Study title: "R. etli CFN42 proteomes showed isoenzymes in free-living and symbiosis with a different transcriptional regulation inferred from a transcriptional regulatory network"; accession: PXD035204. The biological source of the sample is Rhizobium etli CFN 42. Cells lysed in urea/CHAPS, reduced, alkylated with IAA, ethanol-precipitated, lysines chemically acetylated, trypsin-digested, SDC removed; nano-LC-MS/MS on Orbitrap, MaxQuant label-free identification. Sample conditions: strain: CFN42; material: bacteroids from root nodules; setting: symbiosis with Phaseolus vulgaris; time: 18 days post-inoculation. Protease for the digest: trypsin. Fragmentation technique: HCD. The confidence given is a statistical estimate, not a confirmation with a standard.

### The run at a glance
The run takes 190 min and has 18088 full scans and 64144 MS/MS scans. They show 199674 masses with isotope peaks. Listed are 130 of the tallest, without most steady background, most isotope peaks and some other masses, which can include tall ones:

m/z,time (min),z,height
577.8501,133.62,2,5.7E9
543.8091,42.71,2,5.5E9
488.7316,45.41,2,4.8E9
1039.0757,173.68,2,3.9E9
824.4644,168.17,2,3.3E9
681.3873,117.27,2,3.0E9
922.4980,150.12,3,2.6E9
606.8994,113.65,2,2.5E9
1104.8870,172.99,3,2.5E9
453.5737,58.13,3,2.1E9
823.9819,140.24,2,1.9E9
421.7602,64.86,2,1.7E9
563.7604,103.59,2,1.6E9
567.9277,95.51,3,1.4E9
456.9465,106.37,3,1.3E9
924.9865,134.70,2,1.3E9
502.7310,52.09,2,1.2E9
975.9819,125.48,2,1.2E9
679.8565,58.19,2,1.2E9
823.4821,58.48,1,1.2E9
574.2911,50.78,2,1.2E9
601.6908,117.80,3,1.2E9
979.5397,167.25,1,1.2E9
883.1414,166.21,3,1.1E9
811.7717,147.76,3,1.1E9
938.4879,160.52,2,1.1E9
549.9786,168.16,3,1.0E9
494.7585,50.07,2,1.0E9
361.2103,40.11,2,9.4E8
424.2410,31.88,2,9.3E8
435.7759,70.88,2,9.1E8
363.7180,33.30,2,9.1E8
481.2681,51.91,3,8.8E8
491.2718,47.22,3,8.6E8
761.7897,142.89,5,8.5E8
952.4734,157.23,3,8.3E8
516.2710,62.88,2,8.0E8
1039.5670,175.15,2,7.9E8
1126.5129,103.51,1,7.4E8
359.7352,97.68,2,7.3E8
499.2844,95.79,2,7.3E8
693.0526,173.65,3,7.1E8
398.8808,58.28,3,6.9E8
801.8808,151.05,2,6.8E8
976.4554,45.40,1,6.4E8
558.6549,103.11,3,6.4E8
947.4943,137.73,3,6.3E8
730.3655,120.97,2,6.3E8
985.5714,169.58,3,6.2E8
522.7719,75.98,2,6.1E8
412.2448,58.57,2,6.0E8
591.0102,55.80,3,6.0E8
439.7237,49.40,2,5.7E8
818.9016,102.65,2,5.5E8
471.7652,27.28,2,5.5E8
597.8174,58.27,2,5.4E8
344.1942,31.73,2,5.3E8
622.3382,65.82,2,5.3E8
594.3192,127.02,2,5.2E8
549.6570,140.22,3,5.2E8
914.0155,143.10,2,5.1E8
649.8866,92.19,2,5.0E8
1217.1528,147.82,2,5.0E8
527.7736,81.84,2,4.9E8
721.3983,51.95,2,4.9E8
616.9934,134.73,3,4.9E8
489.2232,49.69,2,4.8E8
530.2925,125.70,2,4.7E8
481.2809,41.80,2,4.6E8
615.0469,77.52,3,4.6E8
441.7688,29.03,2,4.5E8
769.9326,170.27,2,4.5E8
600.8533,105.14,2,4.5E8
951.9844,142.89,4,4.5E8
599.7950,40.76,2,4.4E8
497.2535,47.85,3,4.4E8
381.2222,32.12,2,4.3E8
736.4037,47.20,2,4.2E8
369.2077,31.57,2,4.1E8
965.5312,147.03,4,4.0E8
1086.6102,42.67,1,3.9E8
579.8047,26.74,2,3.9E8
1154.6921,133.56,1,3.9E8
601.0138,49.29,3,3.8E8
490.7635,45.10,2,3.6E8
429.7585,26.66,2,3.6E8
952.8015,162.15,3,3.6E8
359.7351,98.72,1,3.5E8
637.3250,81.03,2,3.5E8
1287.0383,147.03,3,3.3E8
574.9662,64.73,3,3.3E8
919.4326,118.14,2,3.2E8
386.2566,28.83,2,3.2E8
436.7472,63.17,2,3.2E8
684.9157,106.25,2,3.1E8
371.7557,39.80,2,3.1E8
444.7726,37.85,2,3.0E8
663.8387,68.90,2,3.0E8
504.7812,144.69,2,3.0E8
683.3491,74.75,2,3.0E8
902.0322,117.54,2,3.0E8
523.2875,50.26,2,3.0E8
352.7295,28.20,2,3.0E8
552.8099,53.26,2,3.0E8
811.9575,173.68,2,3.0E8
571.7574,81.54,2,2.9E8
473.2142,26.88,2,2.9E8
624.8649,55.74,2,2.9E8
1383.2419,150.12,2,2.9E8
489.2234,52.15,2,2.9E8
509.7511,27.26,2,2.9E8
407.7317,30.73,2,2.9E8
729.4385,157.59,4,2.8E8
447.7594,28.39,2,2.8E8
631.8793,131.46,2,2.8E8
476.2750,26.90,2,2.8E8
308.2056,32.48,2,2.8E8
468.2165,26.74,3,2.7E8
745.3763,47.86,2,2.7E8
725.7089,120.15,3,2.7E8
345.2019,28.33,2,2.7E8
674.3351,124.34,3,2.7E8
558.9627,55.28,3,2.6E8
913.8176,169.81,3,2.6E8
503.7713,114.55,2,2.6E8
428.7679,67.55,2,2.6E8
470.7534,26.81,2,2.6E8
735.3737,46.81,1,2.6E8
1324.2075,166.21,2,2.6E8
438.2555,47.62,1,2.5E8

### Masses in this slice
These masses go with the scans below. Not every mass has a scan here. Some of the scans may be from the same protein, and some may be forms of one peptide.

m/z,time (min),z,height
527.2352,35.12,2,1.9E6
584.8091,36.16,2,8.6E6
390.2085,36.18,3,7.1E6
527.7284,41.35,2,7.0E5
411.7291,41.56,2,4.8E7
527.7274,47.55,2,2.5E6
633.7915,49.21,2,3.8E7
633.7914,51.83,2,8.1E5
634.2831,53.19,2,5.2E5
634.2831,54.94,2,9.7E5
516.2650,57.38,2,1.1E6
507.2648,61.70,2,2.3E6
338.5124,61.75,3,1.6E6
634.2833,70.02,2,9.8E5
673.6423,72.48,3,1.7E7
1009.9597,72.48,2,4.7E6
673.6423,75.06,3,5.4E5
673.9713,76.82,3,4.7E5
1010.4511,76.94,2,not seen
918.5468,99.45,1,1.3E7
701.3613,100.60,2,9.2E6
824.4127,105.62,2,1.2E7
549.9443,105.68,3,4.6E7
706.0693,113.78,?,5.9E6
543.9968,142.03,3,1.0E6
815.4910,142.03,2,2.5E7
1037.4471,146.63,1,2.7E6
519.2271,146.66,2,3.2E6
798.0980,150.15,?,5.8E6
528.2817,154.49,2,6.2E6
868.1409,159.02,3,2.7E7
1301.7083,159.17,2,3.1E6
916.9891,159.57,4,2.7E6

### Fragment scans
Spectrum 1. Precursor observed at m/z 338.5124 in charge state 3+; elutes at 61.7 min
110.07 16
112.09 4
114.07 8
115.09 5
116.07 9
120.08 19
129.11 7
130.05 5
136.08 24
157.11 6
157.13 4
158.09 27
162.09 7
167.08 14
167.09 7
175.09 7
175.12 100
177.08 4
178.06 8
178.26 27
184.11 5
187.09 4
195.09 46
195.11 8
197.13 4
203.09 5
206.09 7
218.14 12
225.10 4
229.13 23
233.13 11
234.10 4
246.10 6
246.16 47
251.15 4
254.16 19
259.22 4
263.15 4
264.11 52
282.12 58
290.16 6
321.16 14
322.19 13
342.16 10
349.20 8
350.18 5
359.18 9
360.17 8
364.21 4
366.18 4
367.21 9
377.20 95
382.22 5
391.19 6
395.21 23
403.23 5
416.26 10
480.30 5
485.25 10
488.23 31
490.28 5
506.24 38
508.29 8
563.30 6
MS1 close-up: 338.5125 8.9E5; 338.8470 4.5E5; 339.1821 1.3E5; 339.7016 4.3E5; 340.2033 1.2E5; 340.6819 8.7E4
Sequence: GHSLLEMAR (prob. 0.99)
Labelled peaks: 110.07 (immonium H) | 112.09 (immonium R-NH3) | 157.11 (y1-H2O) | 158.09 (y1-NH3) | 167.09 (a2) | 175.09 (int(MA-CO)) | 175.12 (y1) | 177.08 (b2-H2O) | 195.09 (b2) | 203.09 (int(MA)) | 225.10 (int(HS)) | 229.13 (y2-NH3) | 246.16 (y2) | 264.11 (b3-H2O) | 282.12 (b3) | 360.17 (y3-NH3) | 367.21 (a4) | 377.20 (y3) | 395.21 (b4) | 480.30 (a5) | 488.23 (y4-H2O) | 490.28 (b5-H2O) | 506.24 (y4) | 508.29 (b5)

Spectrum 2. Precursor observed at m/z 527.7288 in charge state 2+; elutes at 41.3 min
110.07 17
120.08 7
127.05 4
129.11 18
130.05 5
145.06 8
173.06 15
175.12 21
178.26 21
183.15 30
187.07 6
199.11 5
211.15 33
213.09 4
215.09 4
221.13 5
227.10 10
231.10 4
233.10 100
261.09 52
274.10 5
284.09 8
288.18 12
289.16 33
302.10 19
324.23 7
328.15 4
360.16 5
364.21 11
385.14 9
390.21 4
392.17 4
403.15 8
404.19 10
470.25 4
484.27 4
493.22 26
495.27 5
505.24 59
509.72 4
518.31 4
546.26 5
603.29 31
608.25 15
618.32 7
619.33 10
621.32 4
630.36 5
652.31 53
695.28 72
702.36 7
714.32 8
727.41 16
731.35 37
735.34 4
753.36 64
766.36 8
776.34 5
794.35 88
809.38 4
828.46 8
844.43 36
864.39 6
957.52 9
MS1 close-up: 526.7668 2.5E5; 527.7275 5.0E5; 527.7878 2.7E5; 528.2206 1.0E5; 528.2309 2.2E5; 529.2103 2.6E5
Sequence: N[Deamidated]GETFTDNR (prob. 0.99)
Labelled peaks: 120.08 (immonium F) | 145.06 (a2) | 173.06 (b2) | 175.12 (y1) | 274.10 (a3) | 284.09 (b3-H2O) | 289.16 (y2) | 302.10 (b3) | 385.14 (b4-H2O) | 403.15 (b4) | 404.19 (y3) | 505.24 (y4) | 652.31 (y5) | 735.34 (y6-H2O) | 753.36 (y6) | 864.39 (y7-H2O)

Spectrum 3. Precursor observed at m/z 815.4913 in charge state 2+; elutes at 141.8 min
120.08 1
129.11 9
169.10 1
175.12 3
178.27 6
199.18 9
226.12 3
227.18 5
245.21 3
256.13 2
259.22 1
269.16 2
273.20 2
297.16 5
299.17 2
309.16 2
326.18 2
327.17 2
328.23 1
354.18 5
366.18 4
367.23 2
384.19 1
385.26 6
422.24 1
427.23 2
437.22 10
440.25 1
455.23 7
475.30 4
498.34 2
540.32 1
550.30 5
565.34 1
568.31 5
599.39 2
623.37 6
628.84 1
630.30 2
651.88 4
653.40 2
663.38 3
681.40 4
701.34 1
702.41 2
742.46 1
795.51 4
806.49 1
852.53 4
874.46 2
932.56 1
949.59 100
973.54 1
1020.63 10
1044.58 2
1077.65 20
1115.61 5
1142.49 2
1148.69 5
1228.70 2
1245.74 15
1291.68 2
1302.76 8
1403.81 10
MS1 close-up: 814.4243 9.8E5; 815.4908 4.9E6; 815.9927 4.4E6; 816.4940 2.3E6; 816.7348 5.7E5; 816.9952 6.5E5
Sequence: LITGPAGAPGPVTLPIR (prob. 0.99)
Labelled peaks: 169.10 (int(PA)) | 175.12 (y1) | 199.18 (a2) | 226.12 (int(GPA)) | 227.18 (b2) | 256.13 (int(TGP)) | 297.16 (int(PAGA)) | 327.17 (int(TGPA)) | 328.23 (b3) | 367.23 (b4-H2O) | 385.26 (y3) | 475.30 (y9^2+) | 498.34 (y4) | 565.34 (int(PGPVTL)) | 599.39 (y5) | 623.37 (y13^2+) | 651.88 (y14^2+) | 653.40 (a8) | 663.38 (b8-H2O) | 681.40 (b8) | 702.41 (y15^2+) | 795.51 (y7) | 806.49 (precursor-H2O^2+) | 852.53 (y8) | 932.56 (y9-NH3) | 949.59 (y9) | 1020.63 (y10) | 1077.65 (y11) | 1148.69 (y12) | 1245.74 (b14) | 1302.76 (y14) | 1403.81 (y15)

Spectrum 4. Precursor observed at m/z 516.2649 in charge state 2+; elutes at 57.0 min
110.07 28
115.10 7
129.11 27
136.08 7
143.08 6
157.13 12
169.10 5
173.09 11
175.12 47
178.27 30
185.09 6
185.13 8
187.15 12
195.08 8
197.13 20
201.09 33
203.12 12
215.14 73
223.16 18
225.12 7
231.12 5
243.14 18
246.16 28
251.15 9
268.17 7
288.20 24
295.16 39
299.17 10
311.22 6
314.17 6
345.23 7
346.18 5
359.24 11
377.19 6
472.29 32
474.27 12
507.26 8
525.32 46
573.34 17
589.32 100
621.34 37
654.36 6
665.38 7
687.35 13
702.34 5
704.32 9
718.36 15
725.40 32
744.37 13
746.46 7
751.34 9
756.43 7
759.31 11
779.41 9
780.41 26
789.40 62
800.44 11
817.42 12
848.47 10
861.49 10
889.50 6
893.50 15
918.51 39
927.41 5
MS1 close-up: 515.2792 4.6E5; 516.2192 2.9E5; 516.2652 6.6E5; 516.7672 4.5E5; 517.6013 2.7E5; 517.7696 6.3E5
Sequence: EIAEPM[Oxidation]GIR (prob. 0.99)
Labelled peaks: 175.12 (y1) | 215.14 (a2) | 225.12 (b2-H2O) | 243.14 (b2) | 288.20 (y2) | 295.16 (y5^2+) | 314.17 (b3) | 345.23 (y3) | 507.26 (precursor-H2O^2+) | 525.32 (y5-CH4SO) | 589.32 (y5) | 654.36 (y6-CH4SO) | 718.36 (y6) | 725.40 (y7-CH4SO) | 789.40 (y7)

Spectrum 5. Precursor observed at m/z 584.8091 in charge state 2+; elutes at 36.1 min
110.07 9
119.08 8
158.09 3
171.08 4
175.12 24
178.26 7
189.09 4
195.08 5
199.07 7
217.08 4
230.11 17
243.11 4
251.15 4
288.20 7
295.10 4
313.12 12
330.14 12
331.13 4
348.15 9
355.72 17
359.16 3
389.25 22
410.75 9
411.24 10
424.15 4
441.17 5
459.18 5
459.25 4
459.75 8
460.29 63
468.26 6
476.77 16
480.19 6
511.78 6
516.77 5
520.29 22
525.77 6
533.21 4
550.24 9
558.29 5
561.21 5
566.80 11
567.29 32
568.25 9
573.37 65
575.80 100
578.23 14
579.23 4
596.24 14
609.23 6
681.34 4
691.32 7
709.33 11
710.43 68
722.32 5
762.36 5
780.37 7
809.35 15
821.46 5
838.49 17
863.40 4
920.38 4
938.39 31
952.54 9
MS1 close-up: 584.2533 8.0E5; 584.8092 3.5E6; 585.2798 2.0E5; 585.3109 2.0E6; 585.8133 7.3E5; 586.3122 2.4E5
Sequence: ESNQHLATLR (prob. 0.99)
Labelled peaks: 110.07 (immonium H) | 158.09 (y1-NH3) | 175.12 (y1) | 189.09 (a2) | 199.07 (b2-H2O) | 217.08 (b2) | 243.11 (int(NQ)) | 251.15 (int(HL)) | 288.20 (y2) | 313.12 (b3-H2O) | 330.14 (int(SNQ)) | 331.13 (b3) | 355.72 (y6^2+) | 389.25 (y3) | 410.75 (y7-H2O^2+) | 411.24 (y7-NH3^2+) | 441.17 (b4-H2O) | 459.18 (b4) | 460.29 (y4) | 468.26 (y8-NH3^2+) | 476.77 (y8^2+) | 511.78 (y9-NH3^2+) | 520.29 (y9^2+) | 568.25 (a5) | 573.37 (y5) | 575.80 (precursor-H2O^2+) | 578.23 (b5-H2O) | 596.24 (b5) | 681.34 (a6) | 691.32 (b6-H2O) | 709.33 (b6) | 710.43 (y6) | 762.36 (b7-H2O) | 780.37 (b7) | 821.46 (y7-NH3) | 838.49 (y7) | 863.40 (b8-H2O) | 952.54 (y8)

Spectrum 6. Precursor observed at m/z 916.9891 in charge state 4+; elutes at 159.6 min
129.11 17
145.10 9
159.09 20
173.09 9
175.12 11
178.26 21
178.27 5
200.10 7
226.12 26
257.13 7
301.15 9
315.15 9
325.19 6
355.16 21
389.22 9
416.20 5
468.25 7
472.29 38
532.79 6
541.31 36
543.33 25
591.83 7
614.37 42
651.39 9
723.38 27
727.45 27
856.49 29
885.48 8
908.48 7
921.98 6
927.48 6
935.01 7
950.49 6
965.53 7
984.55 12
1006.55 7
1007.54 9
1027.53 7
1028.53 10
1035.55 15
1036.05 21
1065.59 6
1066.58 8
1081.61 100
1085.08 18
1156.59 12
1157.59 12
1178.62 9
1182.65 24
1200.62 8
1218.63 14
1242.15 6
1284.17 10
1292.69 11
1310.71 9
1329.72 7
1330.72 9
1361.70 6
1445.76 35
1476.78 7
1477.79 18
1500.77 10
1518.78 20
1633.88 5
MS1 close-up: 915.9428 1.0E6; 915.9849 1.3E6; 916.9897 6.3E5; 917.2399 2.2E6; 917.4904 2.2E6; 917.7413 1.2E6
Sequence: TAQPIITFHDGHSIPQVGLGVWQTPQEIAAPTVR (prob. 0.99)
Labelled peaks: 145.10 (a2) | 159.09 (immonium W) | 173.09 (b2) | 175.12 (y1) | 200.10 (int(AQ)) | 226.12 (int(QP)) | 301.15 (b3) | 315.15 (int(WQ)) | 325.19 (int(PQV)) | 355.16 (int(PQE)) | 416.20 (int(WQT)) | 468.25 (int(PQEI)) | 472.29 (y4) | 532.79 (y10-NH3^2+) | 541.31 (y10^2+) | 543.33 (y5) | 591.83 (y11^2+) | 614.37 (y6) | 727.45 (y7) | 856.49 (y8) | 921.98 (b17^2+) | 950.49 (b18^2+) | 984.55 (y9) | 1035.55 (b20^2+) | 1036.05 (b20^2+ iso1) | 1065.59 (y20-NH3^2+) | 1081.61 (y10) | 1085.08 (b21^2+) | 1182.65 (y11) | 1242.15 (b23^2+) | 1284.17 (b24-NH3^2+) | 1292.69 (b24^2+) | 1310.71 (y12) | 1500.77 (b14-H2O) | 1518.78 (b14)

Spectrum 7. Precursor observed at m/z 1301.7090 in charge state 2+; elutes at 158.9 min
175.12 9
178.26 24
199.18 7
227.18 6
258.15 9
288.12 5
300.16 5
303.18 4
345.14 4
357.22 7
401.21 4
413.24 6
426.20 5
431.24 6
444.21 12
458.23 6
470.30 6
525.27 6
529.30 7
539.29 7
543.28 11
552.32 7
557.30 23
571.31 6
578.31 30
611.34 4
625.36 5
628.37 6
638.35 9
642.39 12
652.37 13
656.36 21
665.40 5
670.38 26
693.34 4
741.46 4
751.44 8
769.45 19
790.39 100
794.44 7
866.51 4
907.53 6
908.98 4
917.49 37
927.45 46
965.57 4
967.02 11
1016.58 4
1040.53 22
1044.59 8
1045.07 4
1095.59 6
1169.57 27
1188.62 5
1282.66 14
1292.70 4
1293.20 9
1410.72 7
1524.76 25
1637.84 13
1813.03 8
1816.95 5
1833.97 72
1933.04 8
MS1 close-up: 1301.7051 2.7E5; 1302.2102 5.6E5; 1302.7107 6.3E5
Sequence: IIGETGVVPVINQIELHPDFQQR (prob. 0.99)
Labelled peaks: 175.12 (y1) | 199.18 (a2) | 227.18 (b2) | 258.15 (int(TGV)) | 288.12 (int(GET)) | 300.16 (int(IGE)) | 303.18 (y2) | 345.14 (int(GETG)) | 357.22 (int(TGVV)) | 401.21 (int(IGET)) | 413.24 (b4) | 431.24 (y3) | 552.32 (int(PVINQ)) | 571.31 (b6) | 578.31 (y4) | 642.39 (a7) | 652.37 (b7-H2O) | 665.40 (int(PVINQI)) | 670.38 (b7) | 693.34 (y5) | 741.46 (a8) | 751.44 (b8-H2O) | 769.45 (b8) | 790.39 (y6) | 866.51 (b9) | 908.98 (y15-NH3^2+) | 917.49 (y15^2+) | 927.45 (y7) | 965.57 (b10) | 967.02 (y16^2+) | 1040.53 (y8) | 1045.07 (y18^2+) | 1095.59 (y19^2+) | 1169.57 (y9) | 1188.62 (y21^2+) | 1282.66 (y10) | 1292.70 (precursor-H2O^2+) | 1293.20 (precursor-NH3^2+) | 1410.72 (y11) | 1524.76 (y12) | 1637.84 (y13) | 1813.03 (b17) | 1816.95 (y15-NH3) | 1833.97 (y15) | 1933.04 (y16)

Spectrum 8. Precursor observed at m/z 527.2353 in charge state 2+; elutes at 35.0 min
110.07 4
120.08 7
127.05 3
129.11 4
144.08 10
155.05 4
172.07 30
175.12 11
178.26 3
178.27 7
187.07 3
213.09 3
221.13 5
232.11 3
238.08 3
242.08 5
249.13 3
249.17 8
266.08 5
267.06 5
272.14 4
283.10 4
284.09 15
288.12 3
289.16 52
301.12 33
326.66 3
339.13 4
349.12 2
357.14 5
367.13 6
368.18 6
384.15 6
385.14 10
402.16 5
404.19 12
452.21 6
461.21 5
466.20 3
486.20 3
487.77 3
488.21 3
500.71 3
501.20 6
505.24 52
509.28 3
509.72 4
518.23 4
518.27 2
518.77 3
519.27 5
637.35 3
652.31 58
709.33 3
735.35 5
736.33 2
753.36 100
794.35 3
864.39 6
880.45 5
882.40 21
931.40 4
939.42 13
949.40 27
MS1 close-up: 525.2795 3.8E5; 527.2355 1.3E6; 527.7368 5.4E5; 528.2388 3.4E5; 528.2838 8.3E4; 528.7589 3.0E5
Against scan 2, the neutral mass is about 0.99 Da lighter. The peaks in common include scan 2's y1, y2, y3, y4, y5 and y6. Shifted by that mass: scan 2's b2 to 172.07, b3 to 301.12, b4 to 402.16.
Sequence: NGETFTDNR (prob. 0.99)
Labelled peaks: 120.08 (immonium F) | 144.08 (a2) | 155.05 (b2-NH3) | 172.07 (b2) | 175.12 (y1) | 187.07 (int(GE)) | 221.13 (int(TF-CO)) | 249.13 (int(TF)) | 272.14 (y2-NH3) | 283.10 (b3-H2O) | 284.09 (b3-NH3) | 288.12 (int(GET)) | 289.16 (y2) | 301.12 (b3) | 326.66 (y5^2+) | 368.18 (y6-H2O^2+) | 384.15 (b4-H2O) | 385.14 (b4-NH3) | 402.16 (b4) | 404.19 (y3) | 461.21 (y8-H2O^2+) | 488.21 (y4-NH3) | 505.24 (y4) | 518.23 (precursor-H2O^2+) | 652.31 (y5) | 735.35 (y6-H2O) | 736.33 (y6-NH3) | 753.36 (y6) | 864.39 (y7-H2O) | 882.40 (y7) | 939.42 (y8)

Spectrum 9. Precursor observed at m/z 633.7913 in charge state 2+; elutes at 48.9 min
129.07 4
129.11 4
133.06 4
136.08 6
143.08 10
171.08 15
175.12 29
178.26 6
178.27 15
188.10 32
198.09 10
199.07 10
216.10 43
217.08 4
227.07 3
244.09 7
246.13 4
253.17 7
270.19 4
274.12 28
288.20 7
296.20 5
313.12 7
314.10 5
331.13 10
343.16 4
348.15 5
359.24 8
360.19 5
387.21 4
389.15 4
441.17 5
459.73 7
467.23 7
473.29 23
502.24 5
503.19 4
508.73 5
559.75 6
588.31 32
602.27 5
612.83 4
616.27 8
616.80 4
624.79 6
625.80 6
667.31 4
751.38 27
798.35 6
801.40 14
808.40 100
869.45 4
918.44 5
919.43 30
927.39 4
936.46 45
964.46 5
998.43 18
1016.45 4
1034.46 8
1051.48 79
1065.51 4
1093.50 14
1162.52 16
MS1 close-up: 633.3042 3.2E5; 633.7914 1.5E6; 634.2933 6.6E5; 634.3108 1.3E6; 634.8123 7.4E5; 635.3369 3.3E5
Sequence: NTDQGYDNALR (prob. 0.99)
Labelled peaks: 136.08 (immonium Y) | 175.12 (y1) | 188.10 (a2) | 198.09 (b2-H2O) | 199.07 (b2-NH3) | 216.10 (b2) | 217.08 (int(TD)) | 244.09 (int(DQ)) | 270.19 (y2-H2O) | 288.20 (y2) | 313.12 (b3-H2O) | 314.10 (b3-NH3) | 331.13 (b3) | 359.24 (y3) | 441.17 (b4-H2O) | 459.73 (y8-H2O^2+) | 473.29 (y4) | 588.31 (y5) | 624.79 (precursor-H2O^2+) | 751.38 (y6) | 808.40 (y7) | 918.44 (y8-H2O) | 919.43 (y8-NH3) | 936.46 (y8) | 1034.46 (y9-NH3) | 1051.48 (y9)

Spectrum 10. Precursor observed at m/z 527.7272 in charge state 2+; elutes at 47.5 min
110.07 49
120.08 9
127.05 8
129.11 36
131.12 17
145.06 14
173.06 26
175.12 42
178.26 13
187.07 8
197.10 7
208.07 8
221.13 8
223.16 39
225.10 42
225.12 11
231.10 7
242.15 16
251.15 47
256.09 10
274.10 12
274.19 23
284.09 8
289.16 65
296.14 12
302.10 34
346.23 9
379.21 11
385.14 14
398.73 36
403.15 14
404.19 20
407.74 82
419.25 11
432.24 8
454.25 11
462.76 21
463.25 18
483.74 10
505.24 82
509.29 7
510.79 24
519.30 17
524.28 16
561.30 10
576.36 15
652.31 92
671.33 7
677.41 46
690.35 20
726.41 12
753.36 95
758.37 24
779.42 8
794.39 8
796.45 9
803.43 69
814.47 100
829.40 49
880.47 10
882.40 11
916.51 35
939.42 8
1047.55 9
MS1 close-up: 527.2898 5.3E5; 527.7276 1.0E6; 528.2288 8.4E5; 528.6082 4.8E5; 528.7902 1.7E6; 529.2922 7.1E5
Same precursor as scan 2, but 6 min later. The peaks in common include that scan's b3, b4, y1, y2, y3, y4, y5 and y6.
Sequence: N[Deamidated]GETFTDNR (prob. 0.99)
Labelled peaks: 120.08 (immonium F) | 145.06 (a2) | 173.06 (b2) | 175.12 (y1) | 274.10 (a3) | 284.09 (b3-H2O) | 289.16 (y2) | 302.10 (b3) | 385.14 (b4-H2O) | 403.15 (b4) | 404.19 (y3) | 505.24 (y4) | 652.31 (y5) | 753.36 (y6) | 882.40 (y7) | 939.42 (y8)

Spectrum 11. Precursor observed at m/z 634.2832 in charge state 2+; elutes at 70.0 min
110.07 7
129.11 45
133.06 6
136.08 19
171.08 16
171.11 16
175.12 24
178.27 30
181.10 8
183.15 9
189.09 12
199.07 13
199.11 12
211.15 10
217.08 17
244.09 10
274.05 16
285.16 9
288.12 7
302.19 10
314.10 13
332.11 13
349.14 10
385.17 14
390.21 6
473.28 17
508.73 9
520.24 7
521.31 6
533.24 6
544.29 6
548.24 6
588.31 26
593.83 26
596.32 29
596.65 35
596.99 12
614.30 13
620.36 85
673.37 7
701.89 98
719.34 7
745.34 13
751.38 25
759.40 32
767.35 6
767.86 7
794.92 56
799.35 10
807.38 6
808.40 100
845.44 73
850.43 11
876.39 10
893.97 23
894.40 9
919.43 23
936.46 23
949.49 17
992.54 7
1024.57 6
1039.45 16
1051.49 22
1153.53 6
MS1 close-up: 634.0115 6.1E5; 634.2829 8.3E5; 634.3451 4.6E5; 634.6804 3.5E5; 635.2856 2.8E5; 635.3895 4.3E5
Relative to scan 9, this peptide measures about 0.98 Da heavier. The peaks in common include that scan's y1, y4, y5, y6, y7, y8 and y9. Moved by the same mass: that scan's b2 to 217.08, b3 to 332.11.
Sequence: N[Deamidated]TDQGYDNALR (prob. 0.95)
Labelled peaks: 136.08 (immonium Y) | 175.12 (y1) | 189.09 (a2) | 199.07 (b2-H2O) | 217.08 (b2) | 314.10 (b3-H2O) | 332.11 (b3) | 473.28 (y4) | 588.31 (y5) | 751.38 (y6) | 808.40 (y7) | 919.43 (y8-NH3) | 936.46 (y8) | 1051.49 (y9)

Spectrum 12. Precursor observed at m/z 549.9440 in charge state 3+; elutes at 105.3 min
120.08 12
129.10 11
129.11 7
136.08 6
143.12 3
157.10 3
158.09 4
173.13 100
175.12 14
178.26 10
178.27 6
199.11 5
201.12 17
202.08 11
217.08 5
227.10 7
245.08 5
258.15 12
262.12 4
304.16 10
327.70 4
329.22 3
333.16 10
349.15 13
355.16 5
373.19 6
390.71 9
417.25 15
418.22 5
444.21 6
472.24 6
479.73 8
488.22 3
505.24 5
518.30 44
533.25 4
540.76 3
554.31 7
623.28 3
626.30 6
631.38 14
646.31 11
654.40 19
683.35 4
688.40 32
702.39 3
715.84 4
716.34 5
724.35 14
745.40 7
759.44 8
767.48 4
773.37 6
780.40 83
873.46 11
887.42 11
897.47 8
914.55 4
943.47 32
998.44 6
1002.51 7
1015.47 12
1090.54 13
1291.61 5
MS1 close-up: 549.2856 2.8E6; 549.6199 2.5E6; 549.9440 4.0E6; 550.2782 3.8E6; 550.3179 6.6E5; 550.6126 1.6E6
Sequence: SIGVSNFYPEHLER (prob. 0.99)
Labelled peaks: 120.08 (immonium F) | 129.10 (int(GV-CO)) | 136.08 (immonium Y) | 157.10 (int(GV)) | 158.09 (y1-NH3) | 173.13 (a2) | 175.12 (y1) | 199.11 (int(PE-CO)) | 201.12 (b2) | 202.08 (int(SN)) | 227.10 (int(PE)) | 258.15 (b3) | 262.12 (int(NF)) | 304.16 (y2) | 349.15 (int(SNF)) | 390.71 (y6^2+) | 417.25 (y3) | 472.24 (y7^2+) | 554.31 (y4) | 646.31 (y10^2+) | 683.35 (y5) | 715.84 (y12-NH3^2+) | 716.34 (y12-NH3^2+ iso1) | 724.35 (y12^2+) | 780.40 (y6) | 943.47 (y7) | 1090.54 (y8) | 1291.61 (y10)

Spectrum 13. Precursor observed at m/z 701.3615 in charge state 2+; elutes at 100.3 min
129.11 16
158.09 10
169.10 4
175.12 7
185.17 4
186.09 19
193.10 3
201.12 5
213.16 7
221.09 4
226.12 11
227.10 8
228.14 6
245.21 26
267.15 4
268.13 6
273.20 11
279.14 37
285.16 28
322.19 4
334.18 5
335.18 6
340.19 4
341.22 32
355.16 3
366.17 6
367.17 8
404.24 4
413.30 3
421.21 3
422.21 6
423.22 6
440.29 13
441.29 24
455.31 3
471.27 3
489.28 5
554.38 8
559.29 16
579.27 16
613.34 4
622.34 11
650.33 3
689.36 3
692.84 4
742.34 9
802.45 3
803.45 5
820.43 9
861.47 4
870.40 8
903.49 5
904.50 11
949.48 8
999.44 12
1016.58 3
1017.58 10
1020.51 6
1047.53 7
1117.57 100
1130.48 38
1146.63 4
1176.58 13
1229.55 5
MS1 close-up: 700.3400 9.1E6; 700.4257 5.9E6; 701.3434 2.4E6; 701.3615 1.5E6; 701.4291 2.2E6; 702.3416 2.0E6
Sequence: NAVPAEGLQAEFR (prob. 0.99)
Labelled peaks: 158.09 (a2) | 175.12 (y1) | 186.09 (b2) | 267.15 (b3-H2O) | 268.13 (b3-NH3) | 285.16 (b3) | 322.19 (y2) | 355.16 (int(PAEG)) | 559.29 (y10^2+) | 650.33 (y5) | 820.43 (y7) | 949.48 (y8) | 1020.51 (y9) | 1117.57 (y10)

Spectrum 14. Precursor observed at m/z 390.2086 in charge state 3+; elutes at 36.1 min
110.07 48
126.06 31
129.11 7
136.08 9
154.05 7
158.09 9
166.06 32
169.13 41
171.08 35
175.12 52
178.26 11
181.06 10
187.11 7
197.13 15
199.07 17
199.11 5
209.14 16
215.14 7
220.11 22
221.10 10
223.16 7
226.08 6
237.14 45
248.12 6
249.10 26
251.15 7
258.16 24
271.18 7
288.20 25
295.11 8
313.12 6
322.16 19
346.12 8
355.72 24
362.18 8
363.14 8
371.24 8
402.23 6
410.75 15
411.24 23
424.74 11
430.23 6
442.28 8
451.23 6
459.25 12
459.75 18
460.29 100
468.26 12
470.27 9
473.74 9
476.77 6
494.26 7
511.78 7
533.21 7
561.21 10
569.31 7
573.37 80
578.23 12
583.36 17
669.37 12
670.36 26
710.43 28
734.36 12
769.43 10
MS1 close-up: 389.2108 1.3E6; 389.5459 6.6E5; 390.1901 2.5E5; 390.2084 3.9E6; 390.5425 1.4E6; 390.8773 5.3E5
The same neutral mass as scan 5, in a different charge state and at about the same time. The peaks in common include that scan's y1, y2, y4, y5, y6, y6^2+ and y8^2+.
Sequence: ESNQHLATLR (prob. 0.99)
Labelled peaks: 110.07 (immonium H) | 158.09 (y1-NH3) | 175.12 (y1) | 197.13 (int(TL-H2O)) | 199.07 (b2-H2O) | 215.14 (int(TL)) | 223.16 (int(HL-CO)) | 251.15 (int(HL)) | 271.18 (y2-NH3) | 288.20 (y2) | 313.12 (b3-H2O) | 355.72 (y6^2+) | 371.24 (y3-H2O) | 410.75 (y7-H2O^2+) | 411.24 (y7-NH3^2+) | 442.28 (y4-H2O) | 460.29 (y4) | 468.26 (y8-NH3^2+) | 476.77 (y8^2+) | 511.78 (y9-NH3^2+) | 573.37 (y5) | 578.23 (b5-H2O) | 710.43 (y6)

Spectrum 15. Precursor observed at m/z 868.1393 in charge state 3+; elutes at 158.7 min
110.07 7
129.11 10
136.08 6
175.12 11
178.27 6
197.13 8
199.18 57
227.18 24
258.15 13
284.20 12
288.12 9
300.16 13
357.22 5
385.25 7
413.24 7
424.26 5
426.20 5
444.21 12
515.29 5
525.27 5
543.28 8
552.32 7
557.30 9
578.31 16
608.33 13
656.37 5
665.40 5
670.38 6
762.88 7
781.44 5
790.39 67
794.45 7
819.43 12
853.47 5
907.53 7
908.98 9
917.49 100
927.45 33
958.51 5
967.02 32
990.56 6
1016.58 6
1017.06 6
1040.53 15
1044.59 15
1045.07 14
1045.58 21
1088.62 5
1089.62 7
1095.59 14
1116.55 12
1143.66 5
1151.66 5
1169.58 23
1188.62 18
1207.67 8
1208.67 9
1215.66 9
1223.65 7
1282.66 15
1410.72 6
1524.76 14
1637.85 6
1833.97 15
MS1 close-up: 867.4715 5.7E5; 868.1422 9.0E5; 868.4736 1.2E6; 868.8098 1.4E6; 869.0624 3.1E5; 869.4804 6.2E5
Same neutral mass as scan 7, in a different charge state and at about the same time. The peaks in common include that scan's y12, y13, y15, y15^2+, y16^2+, y18^2+, y19^2+ and y21^2+.
Sequence: IIGETGVVPVINQIELHPDFQQR (prob. 0.99)
Labelled peaks: 110.07 (immonium H) | 175.12 (y1) | 197.13 (int(VP)) | 199.18 (a2) | 227.18 (b2) | 258.15 (int(TGV)) | 284.20 (b3) | 288.12 (int(GET)) | 300.16 (int(IGE)) | 357.22 (int(TGVV)) | 385.25 (a4) | 413.24 (b4) | 424.26 (int(PVIN)) | 552.32 (int(PVINQ)) | 578.31 (y4) | 665.40 (int(PVINQI)) | 670.38 (b7) | 762.88 (y12^2+) | 790.39 (y6) | 819.43 (y13^2+) | 908.98 (y15-NH3^2+) | 917.49 (y15^2+) | 927.45 (y7) | 958.51 (y16-NH3^2+) | 967.02 (y16^2+) | 1040.53 (y8) | 1045.07 (y18^2+) | 1045.58 (y18^2+ iso1) | 1095.59 (y19^2+) | 1169.58 (y9) | 1188.62 (y21^2+) | 1282.66 (y10) | 1410.72 (y11) | 1524.76 (y12) | 1637.85 (y13) | 1833.97 (y15)

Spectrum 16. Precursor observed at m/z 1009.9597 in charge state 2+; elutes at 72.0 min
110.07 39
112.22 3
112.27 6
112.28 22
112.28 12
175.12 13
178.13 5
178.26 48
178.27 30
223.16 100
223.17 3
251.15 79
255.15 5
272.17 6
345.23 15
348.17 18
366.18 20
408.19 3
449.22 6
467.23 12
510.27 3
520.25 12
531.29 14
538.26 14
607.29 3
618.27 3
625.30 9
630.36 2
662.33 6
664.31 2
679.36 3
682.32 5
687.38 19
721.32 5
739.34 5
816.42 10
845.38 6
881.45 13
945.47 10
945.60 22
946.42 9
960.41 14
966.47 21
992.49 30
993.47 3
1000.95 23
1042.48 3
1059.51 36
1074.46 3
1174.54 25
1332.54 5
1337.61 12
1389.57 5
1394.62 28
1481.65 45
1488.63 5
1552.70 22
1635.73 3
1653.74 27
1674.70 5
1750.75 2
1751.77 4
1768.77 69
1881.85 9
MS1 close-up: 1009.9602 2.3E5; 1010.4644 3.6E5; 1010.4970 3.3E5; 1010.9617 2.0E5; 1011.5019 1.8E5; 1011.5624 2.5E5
Sequence: HIDTASGYDNEEGVGEGIR (prob. 0.99)
Labelled peaks: 110.07 (immonium H) | 175.12 (y1) | 223.16 (a2) | 251.15 (b2) | 345.23 (y3) | 348.17 (b3-H2O) | 366.18 (b3) | 449.22 (b4-H2O) | 467.23 (b4) | 510.27 (a5) | 520.25 (b5-H2O) | 531.29 (y5) | 538.26 (b5) | 607.29 (b6-H2O) | 625.30 (b6) | 630.36 (y6) | 664.31 (b7-H2O) | 682.32 (b7) | 687.38 (y7) | 816.42 (y8) | 845.38 (b8) | 945.47 (y9) | 960.41 (b9) | 1000.95 (precursor-H2O^2+) | 1042.48 (y10-NH3) | 1059.51 (y10) | 1074.46 (b10) | 1174.54 (y11) | 1332.54 (b12) | 1337.61 (y12) | 1389.57 (b13) | 1394.62 (y13) | 1481.65 (y14) | 1488.63 (b14) | 1552.70 (y15) | 1635.73 (y16-H2O) | 1653.74 (y16) | 1674.70 (b16) | 1750.75 (y17-H2O) | 1751.77 (y17-H2O iso1) | 1768.77 (y17) | 1881.85 (y18)

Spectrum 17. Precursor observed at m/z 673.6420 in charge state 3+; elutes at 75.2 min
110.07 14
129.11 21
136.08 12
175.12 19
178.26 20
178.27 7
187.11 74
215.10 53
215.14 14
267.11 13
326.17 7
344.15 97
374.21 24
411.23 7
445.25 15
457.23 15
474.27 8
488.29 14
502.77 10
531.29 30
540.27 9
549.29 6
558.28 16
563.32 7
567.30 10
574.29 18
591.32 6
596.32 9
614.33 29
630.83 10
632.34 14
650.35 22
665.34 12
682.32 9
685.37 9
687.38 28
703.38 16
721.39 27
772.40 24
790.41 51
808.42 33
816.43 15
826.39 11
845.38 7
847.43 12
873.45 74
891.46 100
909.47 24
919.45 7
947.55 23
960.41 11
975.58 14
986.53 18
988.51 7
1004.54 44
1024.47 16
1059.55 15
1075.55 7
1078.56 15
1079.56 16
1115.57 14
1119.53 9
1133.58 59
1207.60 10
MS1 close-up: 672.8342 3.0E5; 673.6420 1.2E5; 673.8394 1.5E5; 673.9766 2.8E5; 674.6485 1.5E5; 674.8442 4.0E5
The same neutral mass as scan 16, at another charge, but 3 min later. Shared peaks include that scan's b7, b8, b9, y1, y5, y7 and y8.
Sequence: HIDTASGYDNEEGVGEGIR (prob. 0.90)
Labelled peaks: 110.07 (immonium H) | 136.08 (immonium Y) | 175.12 (y1) | 531.29 (y5) | 682.32 (b7) | 687.38 (y7) | 816.43 (y8) | 845.38 (b8) | 960.41 (b9)

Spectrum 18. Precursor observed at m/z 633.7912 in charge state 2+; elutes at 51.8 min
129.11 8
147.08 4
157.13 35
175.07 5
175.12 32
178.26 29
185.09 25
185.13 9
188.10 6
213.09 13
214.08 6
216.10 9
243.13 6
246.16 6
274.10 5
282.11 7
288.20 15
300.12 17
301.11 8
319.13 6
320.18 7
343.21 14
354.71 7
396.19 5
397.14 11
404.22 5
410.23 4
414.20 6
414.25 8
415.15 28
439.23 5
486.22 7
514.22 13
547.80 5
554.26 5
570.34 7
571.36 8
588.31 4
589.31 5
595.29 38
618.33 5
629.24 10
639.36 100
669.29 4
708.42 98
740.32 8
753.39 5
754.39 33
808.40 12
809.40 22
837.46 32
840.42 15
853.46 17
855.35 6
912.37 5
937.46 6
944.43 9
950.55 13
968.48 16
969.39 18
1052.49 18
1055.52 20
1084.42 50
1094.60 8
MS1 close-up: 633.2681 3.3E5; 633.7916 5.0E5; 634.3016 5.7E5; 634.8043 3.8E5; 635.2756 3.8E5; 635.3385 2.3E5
The same precursor as scan 9, but 3 min later. Shared peaks include that scan's b2, y1, y2, y5 and y7.
Sequence: NTDQGYDNALR (prob. 0.90)
Labelled peaks: 175.12 (y1) | 188.10 (a2) | 216.10 (b2) | 288.20 (y2) | 396.19 (y7-NH3^2+) | 588.31 (y5) | 808.40 (y7)
Likely also present: AIDGGDADDYTR/2 at m/z 634.78, with 185.13 (b2) | 414.20 (b5) | 439.23 (y3) | 554.26 (y4) | 669.29 (y5) | 740.32 (y6) | 855.35 (y7) | 912.37 (y8) | 969.39 (y9) | 1084.42 (y10)

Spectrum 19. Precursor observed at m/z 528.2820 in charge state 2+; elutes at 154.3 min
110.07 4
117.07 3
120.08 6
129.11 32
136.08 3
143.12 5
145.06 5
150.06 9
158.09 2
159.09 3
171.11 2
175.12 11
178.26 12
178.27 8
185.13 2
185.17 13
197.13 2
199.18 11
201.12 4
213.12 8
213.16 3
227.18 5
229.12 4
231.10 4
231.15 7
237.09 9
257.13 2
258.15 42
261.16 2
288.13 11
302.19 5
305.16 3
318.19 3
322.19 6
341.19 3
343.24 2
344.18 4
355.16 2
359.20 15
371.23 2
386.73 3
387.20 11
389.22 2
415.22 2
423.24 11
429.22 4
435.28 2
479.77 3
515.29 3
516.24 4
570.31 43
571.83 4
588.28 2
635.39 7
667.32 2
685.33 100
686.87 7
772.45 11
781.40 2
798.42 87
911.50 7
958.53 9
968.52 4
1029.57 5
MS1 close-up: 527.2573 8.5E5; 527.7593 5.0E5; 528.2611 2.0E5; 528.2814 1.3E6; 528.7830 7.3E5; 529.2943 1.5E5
Sequence: SGLLDFTFR (prob. 0.99)
Labelled peaks: 117.07 (a2) | 120.08 (immonium F) | 143.12 (int(GL-CO)) | 145.06 (b2) | 158.09 (y1-NH3) | 171.11 (int(GL)) | 175.12 (y1) | 199.18 (int(LL-CO)) | 201.12 (int(LD-CO)) | 227.18 (int(LL)) | 229.12 (int(LD)) | 258.15 (b3) | 305.16 (y2-NH3) | 322.19 (y2) | 343.24 (a4) | 371.23 (b4) | 423.24 (y3) | 570.31 (y4) | 667.32 (y5-H2O) | 685.33 (y5) | 798.42 (y6) | 911.50 (y7) | 968.52 (y8)
Likely also present: VITELAWHSLFIR/3 at m/z 528.97, with 213.16 (b2) | 635.39 (y5) | 772.45 (y6) | 958.53 (y7) | 1029.57 (y8)

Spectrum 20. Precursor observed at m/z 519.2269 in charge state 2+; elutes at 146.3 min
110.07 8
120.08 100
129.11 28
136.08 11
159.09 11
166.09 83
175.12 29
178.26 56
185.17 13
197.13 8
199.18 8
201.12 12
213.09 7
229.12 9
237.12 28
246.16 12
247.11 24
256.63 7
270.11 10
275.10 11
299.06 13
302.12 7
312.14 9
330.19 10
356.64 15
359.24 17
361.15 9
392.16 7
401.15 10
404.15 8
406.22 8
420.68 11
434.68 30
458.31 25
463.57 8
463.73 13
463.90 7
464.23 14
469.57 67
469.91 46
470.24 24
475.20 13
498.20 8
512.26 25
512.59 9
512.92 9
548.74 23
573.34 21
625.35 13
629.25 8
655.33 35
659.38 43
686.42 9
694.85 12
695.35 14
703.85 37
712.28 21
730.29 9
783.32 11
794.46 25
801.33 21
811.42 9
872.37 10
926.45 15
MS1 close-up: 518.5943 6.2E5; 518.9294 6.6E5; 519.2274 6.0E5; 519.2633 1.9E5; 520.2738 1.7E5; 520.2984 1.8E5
Sequence: MGPDPMTAAF (prob. 0.99)
Labelled peaks: 120.08 (immonium F) | 166.09 (y1) | 237.12 (y2) | 270.11 (int(GPD)) | 401.15 (b4) | 498.20 (b5) | 629.25 (b6) | 712.28 (b7-H2O) | 730.29 (b7) | 783.32 (b8-H2O) | 801.33 (b8) | 872.37 (b9)

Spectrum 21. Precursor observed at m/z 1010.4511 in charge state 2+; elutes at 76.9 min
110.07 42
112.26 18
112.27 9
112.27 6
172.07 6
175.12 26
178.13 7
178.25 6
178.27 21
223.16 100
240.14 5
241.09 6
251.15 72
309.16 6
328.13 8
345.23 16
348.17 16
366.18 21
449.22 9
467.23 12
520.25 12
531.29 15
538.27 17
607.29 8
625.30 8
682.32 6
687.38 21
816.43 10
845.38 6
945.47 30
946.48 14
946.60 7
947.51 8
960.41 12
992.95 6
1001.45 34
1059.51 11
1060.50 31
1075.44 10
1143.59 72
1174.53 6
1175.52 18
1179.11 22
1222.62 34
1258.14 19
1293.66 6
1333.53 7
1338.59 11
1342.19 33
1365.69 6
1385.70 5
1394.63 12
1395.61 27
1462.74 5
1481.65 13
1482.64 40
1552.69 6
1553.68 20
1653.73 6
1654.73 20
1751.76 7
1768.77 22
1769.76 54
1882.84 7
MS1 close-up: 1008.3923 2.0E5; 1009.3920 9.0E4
Relative to scan 16, this peptide measures about 0.98 Da heavier. Shared peaks include that scan's b8, b9, y1, y3, y5, y7, y8 and y9. Moved by the same mass: scan 16's b10 to 1075.44, b12 to 1333.53, y10 to 1060.50, y11 to 1175.52, y12 to 1338.59.
Sequence: HIDTASGYDN[Deamidated]EEGVGEGIR (prob. 0.99)
Labelled peaks: 110.07 (immonium H) | 175.12 (y1) | 223.16 (a2) | 251.15 (b2) | 345.23 (y3) | 348.17 (b3-H2O) | 366.18 (b3) | 449.22 (b4-H2O) | 467.23 (b4) | 520.25 (b5-H2O) | 531.29 (y5) | 538.27 (b5) | 607.29 (b6-H2O) | 625.30 (b6) | 682.32 (b7) | 687.38 (y7) | 816.43 (y8) | 845.38 (b8) | 945.47 (y9) | 960.41 (b9) | 1001.45 (precursor-H2O^2+) | 1060.50 (y10) | 1075.44 (b10) | 1175.52 (y11) | 1333.53 (b12) | 1338.59 (y12) | 1395.61 (y13) | 1482.64 (y14) | 1553.68 (y15) | 1654.73 (y16) | 1751.76 (y17-H2O) | 1769.76 (y17) | 1882.84 (y18)

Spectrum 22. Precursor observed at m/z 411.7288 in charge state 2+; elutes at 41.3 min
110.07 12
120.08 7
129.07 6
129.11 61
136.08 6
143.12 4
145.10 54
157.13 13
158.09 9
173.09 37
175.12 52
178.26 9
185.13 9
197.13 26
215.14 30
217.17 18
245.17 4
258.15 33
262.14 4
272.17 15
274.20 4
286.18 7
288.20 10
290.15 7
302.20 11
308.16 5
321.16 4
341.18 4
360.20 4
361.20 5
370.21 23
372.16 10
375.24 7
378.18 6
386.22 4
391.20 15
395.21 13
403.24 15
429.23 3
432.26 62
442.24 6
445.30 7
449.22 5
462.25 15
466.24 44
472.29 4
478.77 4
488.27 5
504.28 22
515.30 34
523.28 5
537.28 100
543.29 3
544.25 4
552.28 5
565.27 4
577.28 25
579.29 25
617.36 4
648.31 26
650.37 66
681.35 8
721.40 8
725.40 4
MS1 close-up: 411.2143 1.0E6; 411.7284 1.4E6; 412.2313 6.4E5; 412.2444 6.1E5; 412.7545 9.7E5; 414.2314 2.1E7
Sequence: TAIAAGYR (prob. 0.99)
Labelled peaks: 136.08 (immonium Y) | 145.10 (a2) | 158.09 (y1-NH3) | 173.09 (b2) | 175.12 (y1) | 286.18 (b3) | 321.16 (y2-NH3) | 361.20 (y7^2+) | 378.18 (y3-NH3) | 395.21 (y3) | 449.22 (y4-NH3) | 466.24 (y4) | 537.28 (y5) | 650.37 (y6) | 721.40 (y7)

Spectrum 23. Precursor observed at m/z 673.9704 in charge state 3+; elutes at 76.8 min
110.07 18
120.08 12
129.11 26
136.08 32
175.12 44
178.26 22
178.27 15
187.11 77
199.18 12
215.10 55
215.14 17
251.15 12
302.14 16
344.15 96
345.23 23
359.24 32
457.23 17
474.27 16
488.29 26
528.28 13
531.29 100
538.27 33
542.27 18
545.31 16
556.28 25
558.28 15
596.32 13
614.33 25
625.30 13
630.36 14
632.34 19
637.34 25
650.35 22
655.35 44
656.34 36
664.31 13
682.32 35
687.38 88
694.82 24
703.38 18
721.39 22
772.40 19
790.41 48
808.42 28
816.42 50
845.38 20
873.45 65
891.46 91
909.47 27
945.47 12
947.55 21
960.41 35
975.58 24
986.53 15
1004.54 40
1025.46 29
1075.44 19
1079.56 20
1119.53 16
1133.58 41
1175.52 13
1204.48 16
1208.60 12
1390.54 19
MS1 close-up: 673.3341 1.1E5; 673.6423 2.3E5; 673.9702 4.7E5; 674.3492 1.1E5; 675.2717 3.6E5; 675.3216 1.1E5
Same neutral mass as scan 21, at another charge and at about the same time. Recurring here: scan 21's b10, y1, y3, y5, y7, y8, y9 and y11.
Sequence: HIDTASGYDN[Deamidated]EEGVGEGIR (prob. 0.99)
Labelled peaks: 110.07 (immonium H) | 136.08 (immonium Y) | 175.12 (y1) | 251.15 (b2) | 345.23 (y3) | 474.27 (y4) | 531.29 (y5) | 538.27 (b5) | 625.30 (b6) | 630.36 (y6) | 664.31 (b7-H2O) | 682.32 (b7) | 687.38 (y7) | 816.42 (y8) | 845.38 (b8) | 945.47 (y9) | 960.41 (b9) | 1075.44 (b10) | 1175.52 (y11) | 1204.48 (b11) | 1390.54 (b13)

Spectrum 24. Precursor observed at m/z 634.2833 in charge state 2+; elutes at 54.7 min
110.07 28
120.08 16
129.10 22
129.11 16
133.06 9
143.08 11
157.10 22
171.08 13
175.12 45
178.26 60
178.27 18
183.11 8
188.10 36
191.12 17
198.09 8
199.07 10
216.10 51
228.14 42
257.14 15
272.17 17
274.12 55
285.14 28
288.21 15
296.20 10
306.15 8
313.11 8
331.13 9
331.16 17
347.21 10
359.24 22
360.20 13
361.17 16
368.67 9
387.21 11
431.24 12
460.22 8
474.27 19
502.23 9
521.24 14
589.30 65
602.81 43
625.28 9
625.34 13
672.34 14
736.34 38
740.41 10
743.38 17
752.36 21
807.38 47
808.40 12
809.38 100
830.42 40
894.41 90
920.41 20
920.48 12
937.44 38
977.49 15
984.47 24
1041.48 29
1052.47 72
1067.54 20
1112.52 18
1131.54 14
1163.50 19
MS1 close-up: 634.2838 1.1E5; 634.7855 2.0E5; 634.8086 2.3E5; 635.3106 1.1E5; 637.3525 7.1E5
Against scan 9, this peptide measures about 0.98 Da heavier. Recurring here: that scan's b2, b3, y1, y2 and y3. Moved by the same mass: that scan's y4 to 474.27, y6 to 752.36, y7 to 809.38, y8 to 937.44, y9 to 1052.47.
Sequence: NTDQGYDN[Deamidated]ALR (prob. 0.99)
Labelled peaks: 175.12 (y1) | 188.10 (a2) | 198.09 (b2-H2O) | 199.07 (b2-NH3) | 216.10 (b2) | 288.21 (y2) | 313.11 (b3-H2O) | 331.13 (b3) | 359.24 (y3) | 460.22 (y8-H2O^2+) | 474.27 (y4) | 625.28 (precursor-H2O^2+) | 752.36 (y6) | 809.38 (y7) | 920.41 (y8-NH3) | 937.44 (y8) | 1052.47 (y9)

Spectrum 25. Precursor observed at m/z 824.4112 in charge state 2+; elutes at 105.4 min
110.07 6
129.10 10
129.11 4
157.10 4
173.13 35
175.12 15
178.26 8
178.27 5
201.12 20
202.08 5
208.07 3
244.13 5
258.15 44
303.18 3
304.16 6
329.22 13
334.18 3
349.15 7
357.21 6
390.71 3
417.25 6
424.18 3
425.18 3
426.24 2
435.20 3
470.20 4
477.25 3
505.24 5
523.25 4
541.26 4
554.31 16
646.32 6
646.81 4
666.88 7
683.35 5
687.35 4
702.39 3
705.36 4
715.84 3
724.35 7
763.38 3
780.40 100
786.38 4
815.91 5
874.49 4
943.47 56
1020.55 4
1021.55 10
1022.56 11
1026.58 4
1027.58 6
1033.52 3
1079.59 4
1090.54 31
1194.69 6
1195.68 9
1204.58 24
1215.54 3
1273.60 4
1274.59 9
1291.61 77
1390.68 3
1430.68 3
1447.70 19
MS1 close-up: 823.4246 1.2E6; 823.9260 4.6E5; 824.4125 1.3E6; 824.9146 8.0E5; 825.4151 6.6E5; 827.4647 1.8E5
The same neutral mass as scan 12, in a different charge state and at about the same time. Shared peaks include scan 12's y3, y4, y5, y6, y7, y8, y10 and y12^2+.
Sequence: SIGVSNFYPEHLER (prob. 0.99)
Labelled peaks: 110.07 (immonium H) | 129.10 (int(GV-CO)) | 157.10 (int(GV)) | 173.13 (a2) | 175.12 (y1) | 201.12 (b2) | 202.08 (int(SN)) | 244.13 (int(GVS)) | 258.15 (b3) | 304.16 (y2) | 329.22 (a4) | 349.15 (int(SNF)) | 357.21 (b4) | 417.25 (y3) | 425.18 (int(NFY)) | 426.24 (b5-H2O) | 477.25 (int(PEHL)) | 541.26 (b6-NH3) | 554.31 (y4) | 683.35 (y5) | 687.35 (b7-H2O) | 705.36 (b7) | 715.84 (y12-NH3^2+) | 724.35 (y12^2+) | 763.38 (y6-NH3) | 780.40 (y6) | 943.47 (y7) | 1090.54 (y8) | 1204.58 (y9) | 1273.60 (y10-H2O) | 1274.59 (y10-NH3) | 1291.61 (y10) | 1390.68 (y11) | 1430.68 (y12-NH3) | 1447.70 (y12)

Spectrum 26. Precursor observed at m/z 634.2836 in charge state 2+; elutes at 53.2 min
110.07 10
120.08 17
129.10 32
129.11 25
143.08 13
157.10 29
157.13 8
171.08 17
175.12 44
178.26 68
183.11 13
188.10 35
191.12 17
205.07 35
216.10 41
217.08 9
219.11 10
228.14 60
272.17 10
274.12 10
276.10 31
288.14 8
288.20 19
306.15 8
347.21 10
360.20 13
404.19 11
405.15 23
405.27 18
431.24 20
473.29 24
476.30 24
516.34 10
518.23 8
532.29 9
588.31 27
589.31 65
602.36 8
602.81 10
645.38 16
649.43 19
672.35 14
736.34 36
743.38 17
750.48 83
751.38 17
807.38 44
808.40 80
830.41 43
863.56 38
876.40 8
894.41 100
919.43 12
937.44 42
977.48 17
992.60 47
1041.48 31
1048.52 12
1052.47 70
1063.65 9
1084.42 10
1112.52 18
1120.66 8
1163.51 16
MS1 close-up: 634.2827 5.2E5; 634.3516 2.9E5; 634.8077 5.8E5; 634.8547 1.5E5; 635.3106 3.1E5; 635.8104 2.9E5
The same precursor as scan 24, but 2 min earlier. A modification may sit on another residue here, which would move the fragments between the two sites. The peaks in common include that scan's b2, y1, y2, y8 and y9.
Sequence: NTDQ[Deamidated]GYDNALR (prob. 0.99)
Labelled peaks: 175.12 (y1) | 188.10 (a2) | 216.10 (b2) | 288.20 (y2) | 473.29 (y4) | 518.23 (y9-NH3^2+) | 588.31 (y5) | 751.38 (y6) | 808.40 (y7) | 919.43 (y8-H2O) | 937.44 (y8) | 1052.47 (y9)

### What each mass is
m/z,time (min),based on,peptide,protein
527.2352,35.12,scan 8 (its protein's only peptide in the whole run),NGETFTDNR,Redox protein (Q2K8F6) (rests on one peptide)
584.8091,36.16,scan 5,ESNQHLATLR,gsh
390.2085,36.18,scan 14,ESNQHLATLR,gsh
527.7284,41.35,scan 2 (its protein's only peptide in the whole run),N[Deamidated]GETFTDNR,Redox protein (Q2K8F6) (rests on one peptide)
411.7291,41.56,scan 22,TAIAAGYR,"Probable oxidoreductase protein, aldo/keto reductase family (Q2K375)"
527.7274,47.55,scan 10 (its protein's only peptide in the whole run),N[Deamidated]GETFTDNR,Redox protein (Q2K8F6) (rests on one peptide)
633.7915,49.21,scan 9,NTDQGYDNALR,"Probable oxidoreductase protein, aldo/keto reductase family (Q2K375)"
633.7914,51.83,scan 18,NTDQGYDNALR,"Probable oxidoreductase protein, aldo/keto reductase family (Q2K375)"
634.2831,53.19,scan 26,NTDQ[Deamidated]GYDNALR,"Probable oxidoreductase protein, aldo/keto reductase family (Q2K375)"
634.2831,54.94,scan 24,NTDQGYDN[Deamidated]ALR,"Probable oxidoreductase protein, aldo/keto reductase family (Q2K375)"
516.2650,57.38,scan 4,EIAEPM[Oxidation]GIR,gsh
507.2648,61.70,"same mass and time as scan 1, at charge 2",GHSLLEMAR,gsh
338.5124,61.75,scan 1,GHSLLEMAR,gsh
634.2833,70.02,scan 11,N[Deamidated]TDQGYDNALR,"Probable oxidoreductase protein, aldo/keto reductase family (Q2K375)"
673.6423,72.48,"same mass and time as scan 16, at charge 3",HIDTASGYDNEEGVGEGIR,"Probable oxidoreductase protein, aldo/keto reductase family (Q2K375)"
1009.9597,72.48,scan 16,HIDTASGYDNEEGVGEGIR,"Probable oxidoreductase protein, aldo/keto reductase family (Q2K375)"
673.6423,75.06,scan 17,HIDTASGYDNEEGVGEGIR,"Probable oxidoreductase protein, aldo/keto reductase family (Q2K375)"
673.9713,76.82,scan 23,HIDTASGYDN[Deamidated]EEGVGEGIR,"Probable oxidoreductase protein, aldo/keto reductase family (Q2K375)"
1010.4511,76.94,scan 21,HIDTASGYDN[Deamidated]EEGVGEGIR,"Probable oxidoreductase protein, aldo/keto reductase family (Q2K375)"
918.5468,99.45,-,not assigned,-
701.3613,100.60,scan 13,NAVPAEGLQAEFR,gsh
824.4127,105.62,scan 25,SIGVSNFYPEHLER,"Probable oxidoreductase protein, aldo/keto reductase family (Q2K375)"
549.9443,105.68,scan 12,SIGVSNFYPEHLER,"Probable oxidoreductase protein, aldo/keto reductase family (Q2K375)"
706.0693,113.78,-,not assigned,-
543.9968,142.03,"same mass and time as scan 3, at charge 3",LITGPAGAPGPVTLPIR,Hypothetical conserved protein (Q2KBJ5)
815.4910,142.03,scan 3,LITGPAGAPGPVTLPIR,Hypothetical conserved protein (Q2KBJ5)
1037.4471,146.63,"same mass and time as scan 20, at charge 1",MGPDPMTAAF,"Probable oxidoreductase protein, aldo/keto reductase family (Q2K375)"
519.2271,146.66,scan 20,MGPDPMTAAF,"Probable oxidoreductase protein, aldo/keto reductase family (Q2K375)"
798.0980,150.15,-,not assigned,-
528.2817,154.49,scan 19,SGLLDFTFR,gsh
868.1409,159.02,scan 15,IIGETGVVPVINQIELHPDFQQR,"Probable oxidoreductase protein, aldo/keto reductase family (Q2K375)"
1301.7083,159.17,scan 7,IIGETGVVPVINQIELHPDFQQR,"Probable oxidoreductase protein, aldo/keto reductase family (Q2K375)"
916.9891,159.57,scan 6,TAQPIITFHDGHSIPQVGLGVWQTPQEIAAPTVR,"Probable oxidoreductase protein, aldo/keto reductase family (Q2K375)"

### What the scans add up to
- Scans 1, 4, 5, 13, 14 and 19: 5 peptides of Glutamate--cysteine ligase (gsh, Q2KC22). These scans cover residues 116-134, 240-248 and 371-392 of its 457 residues.
- Scans 6, 7, 9, 11, 12, 15, 16, 17, 18, 20, 21, 22, 23, 24, 25 and 26: 7 peptides of Probable oxidoreductase protein, aldo/keto reductase family (RHE_CH03966, Q2K375). These scans cover residues 27-87, 104-114, 161-197 and 292-301 of its 301 residues.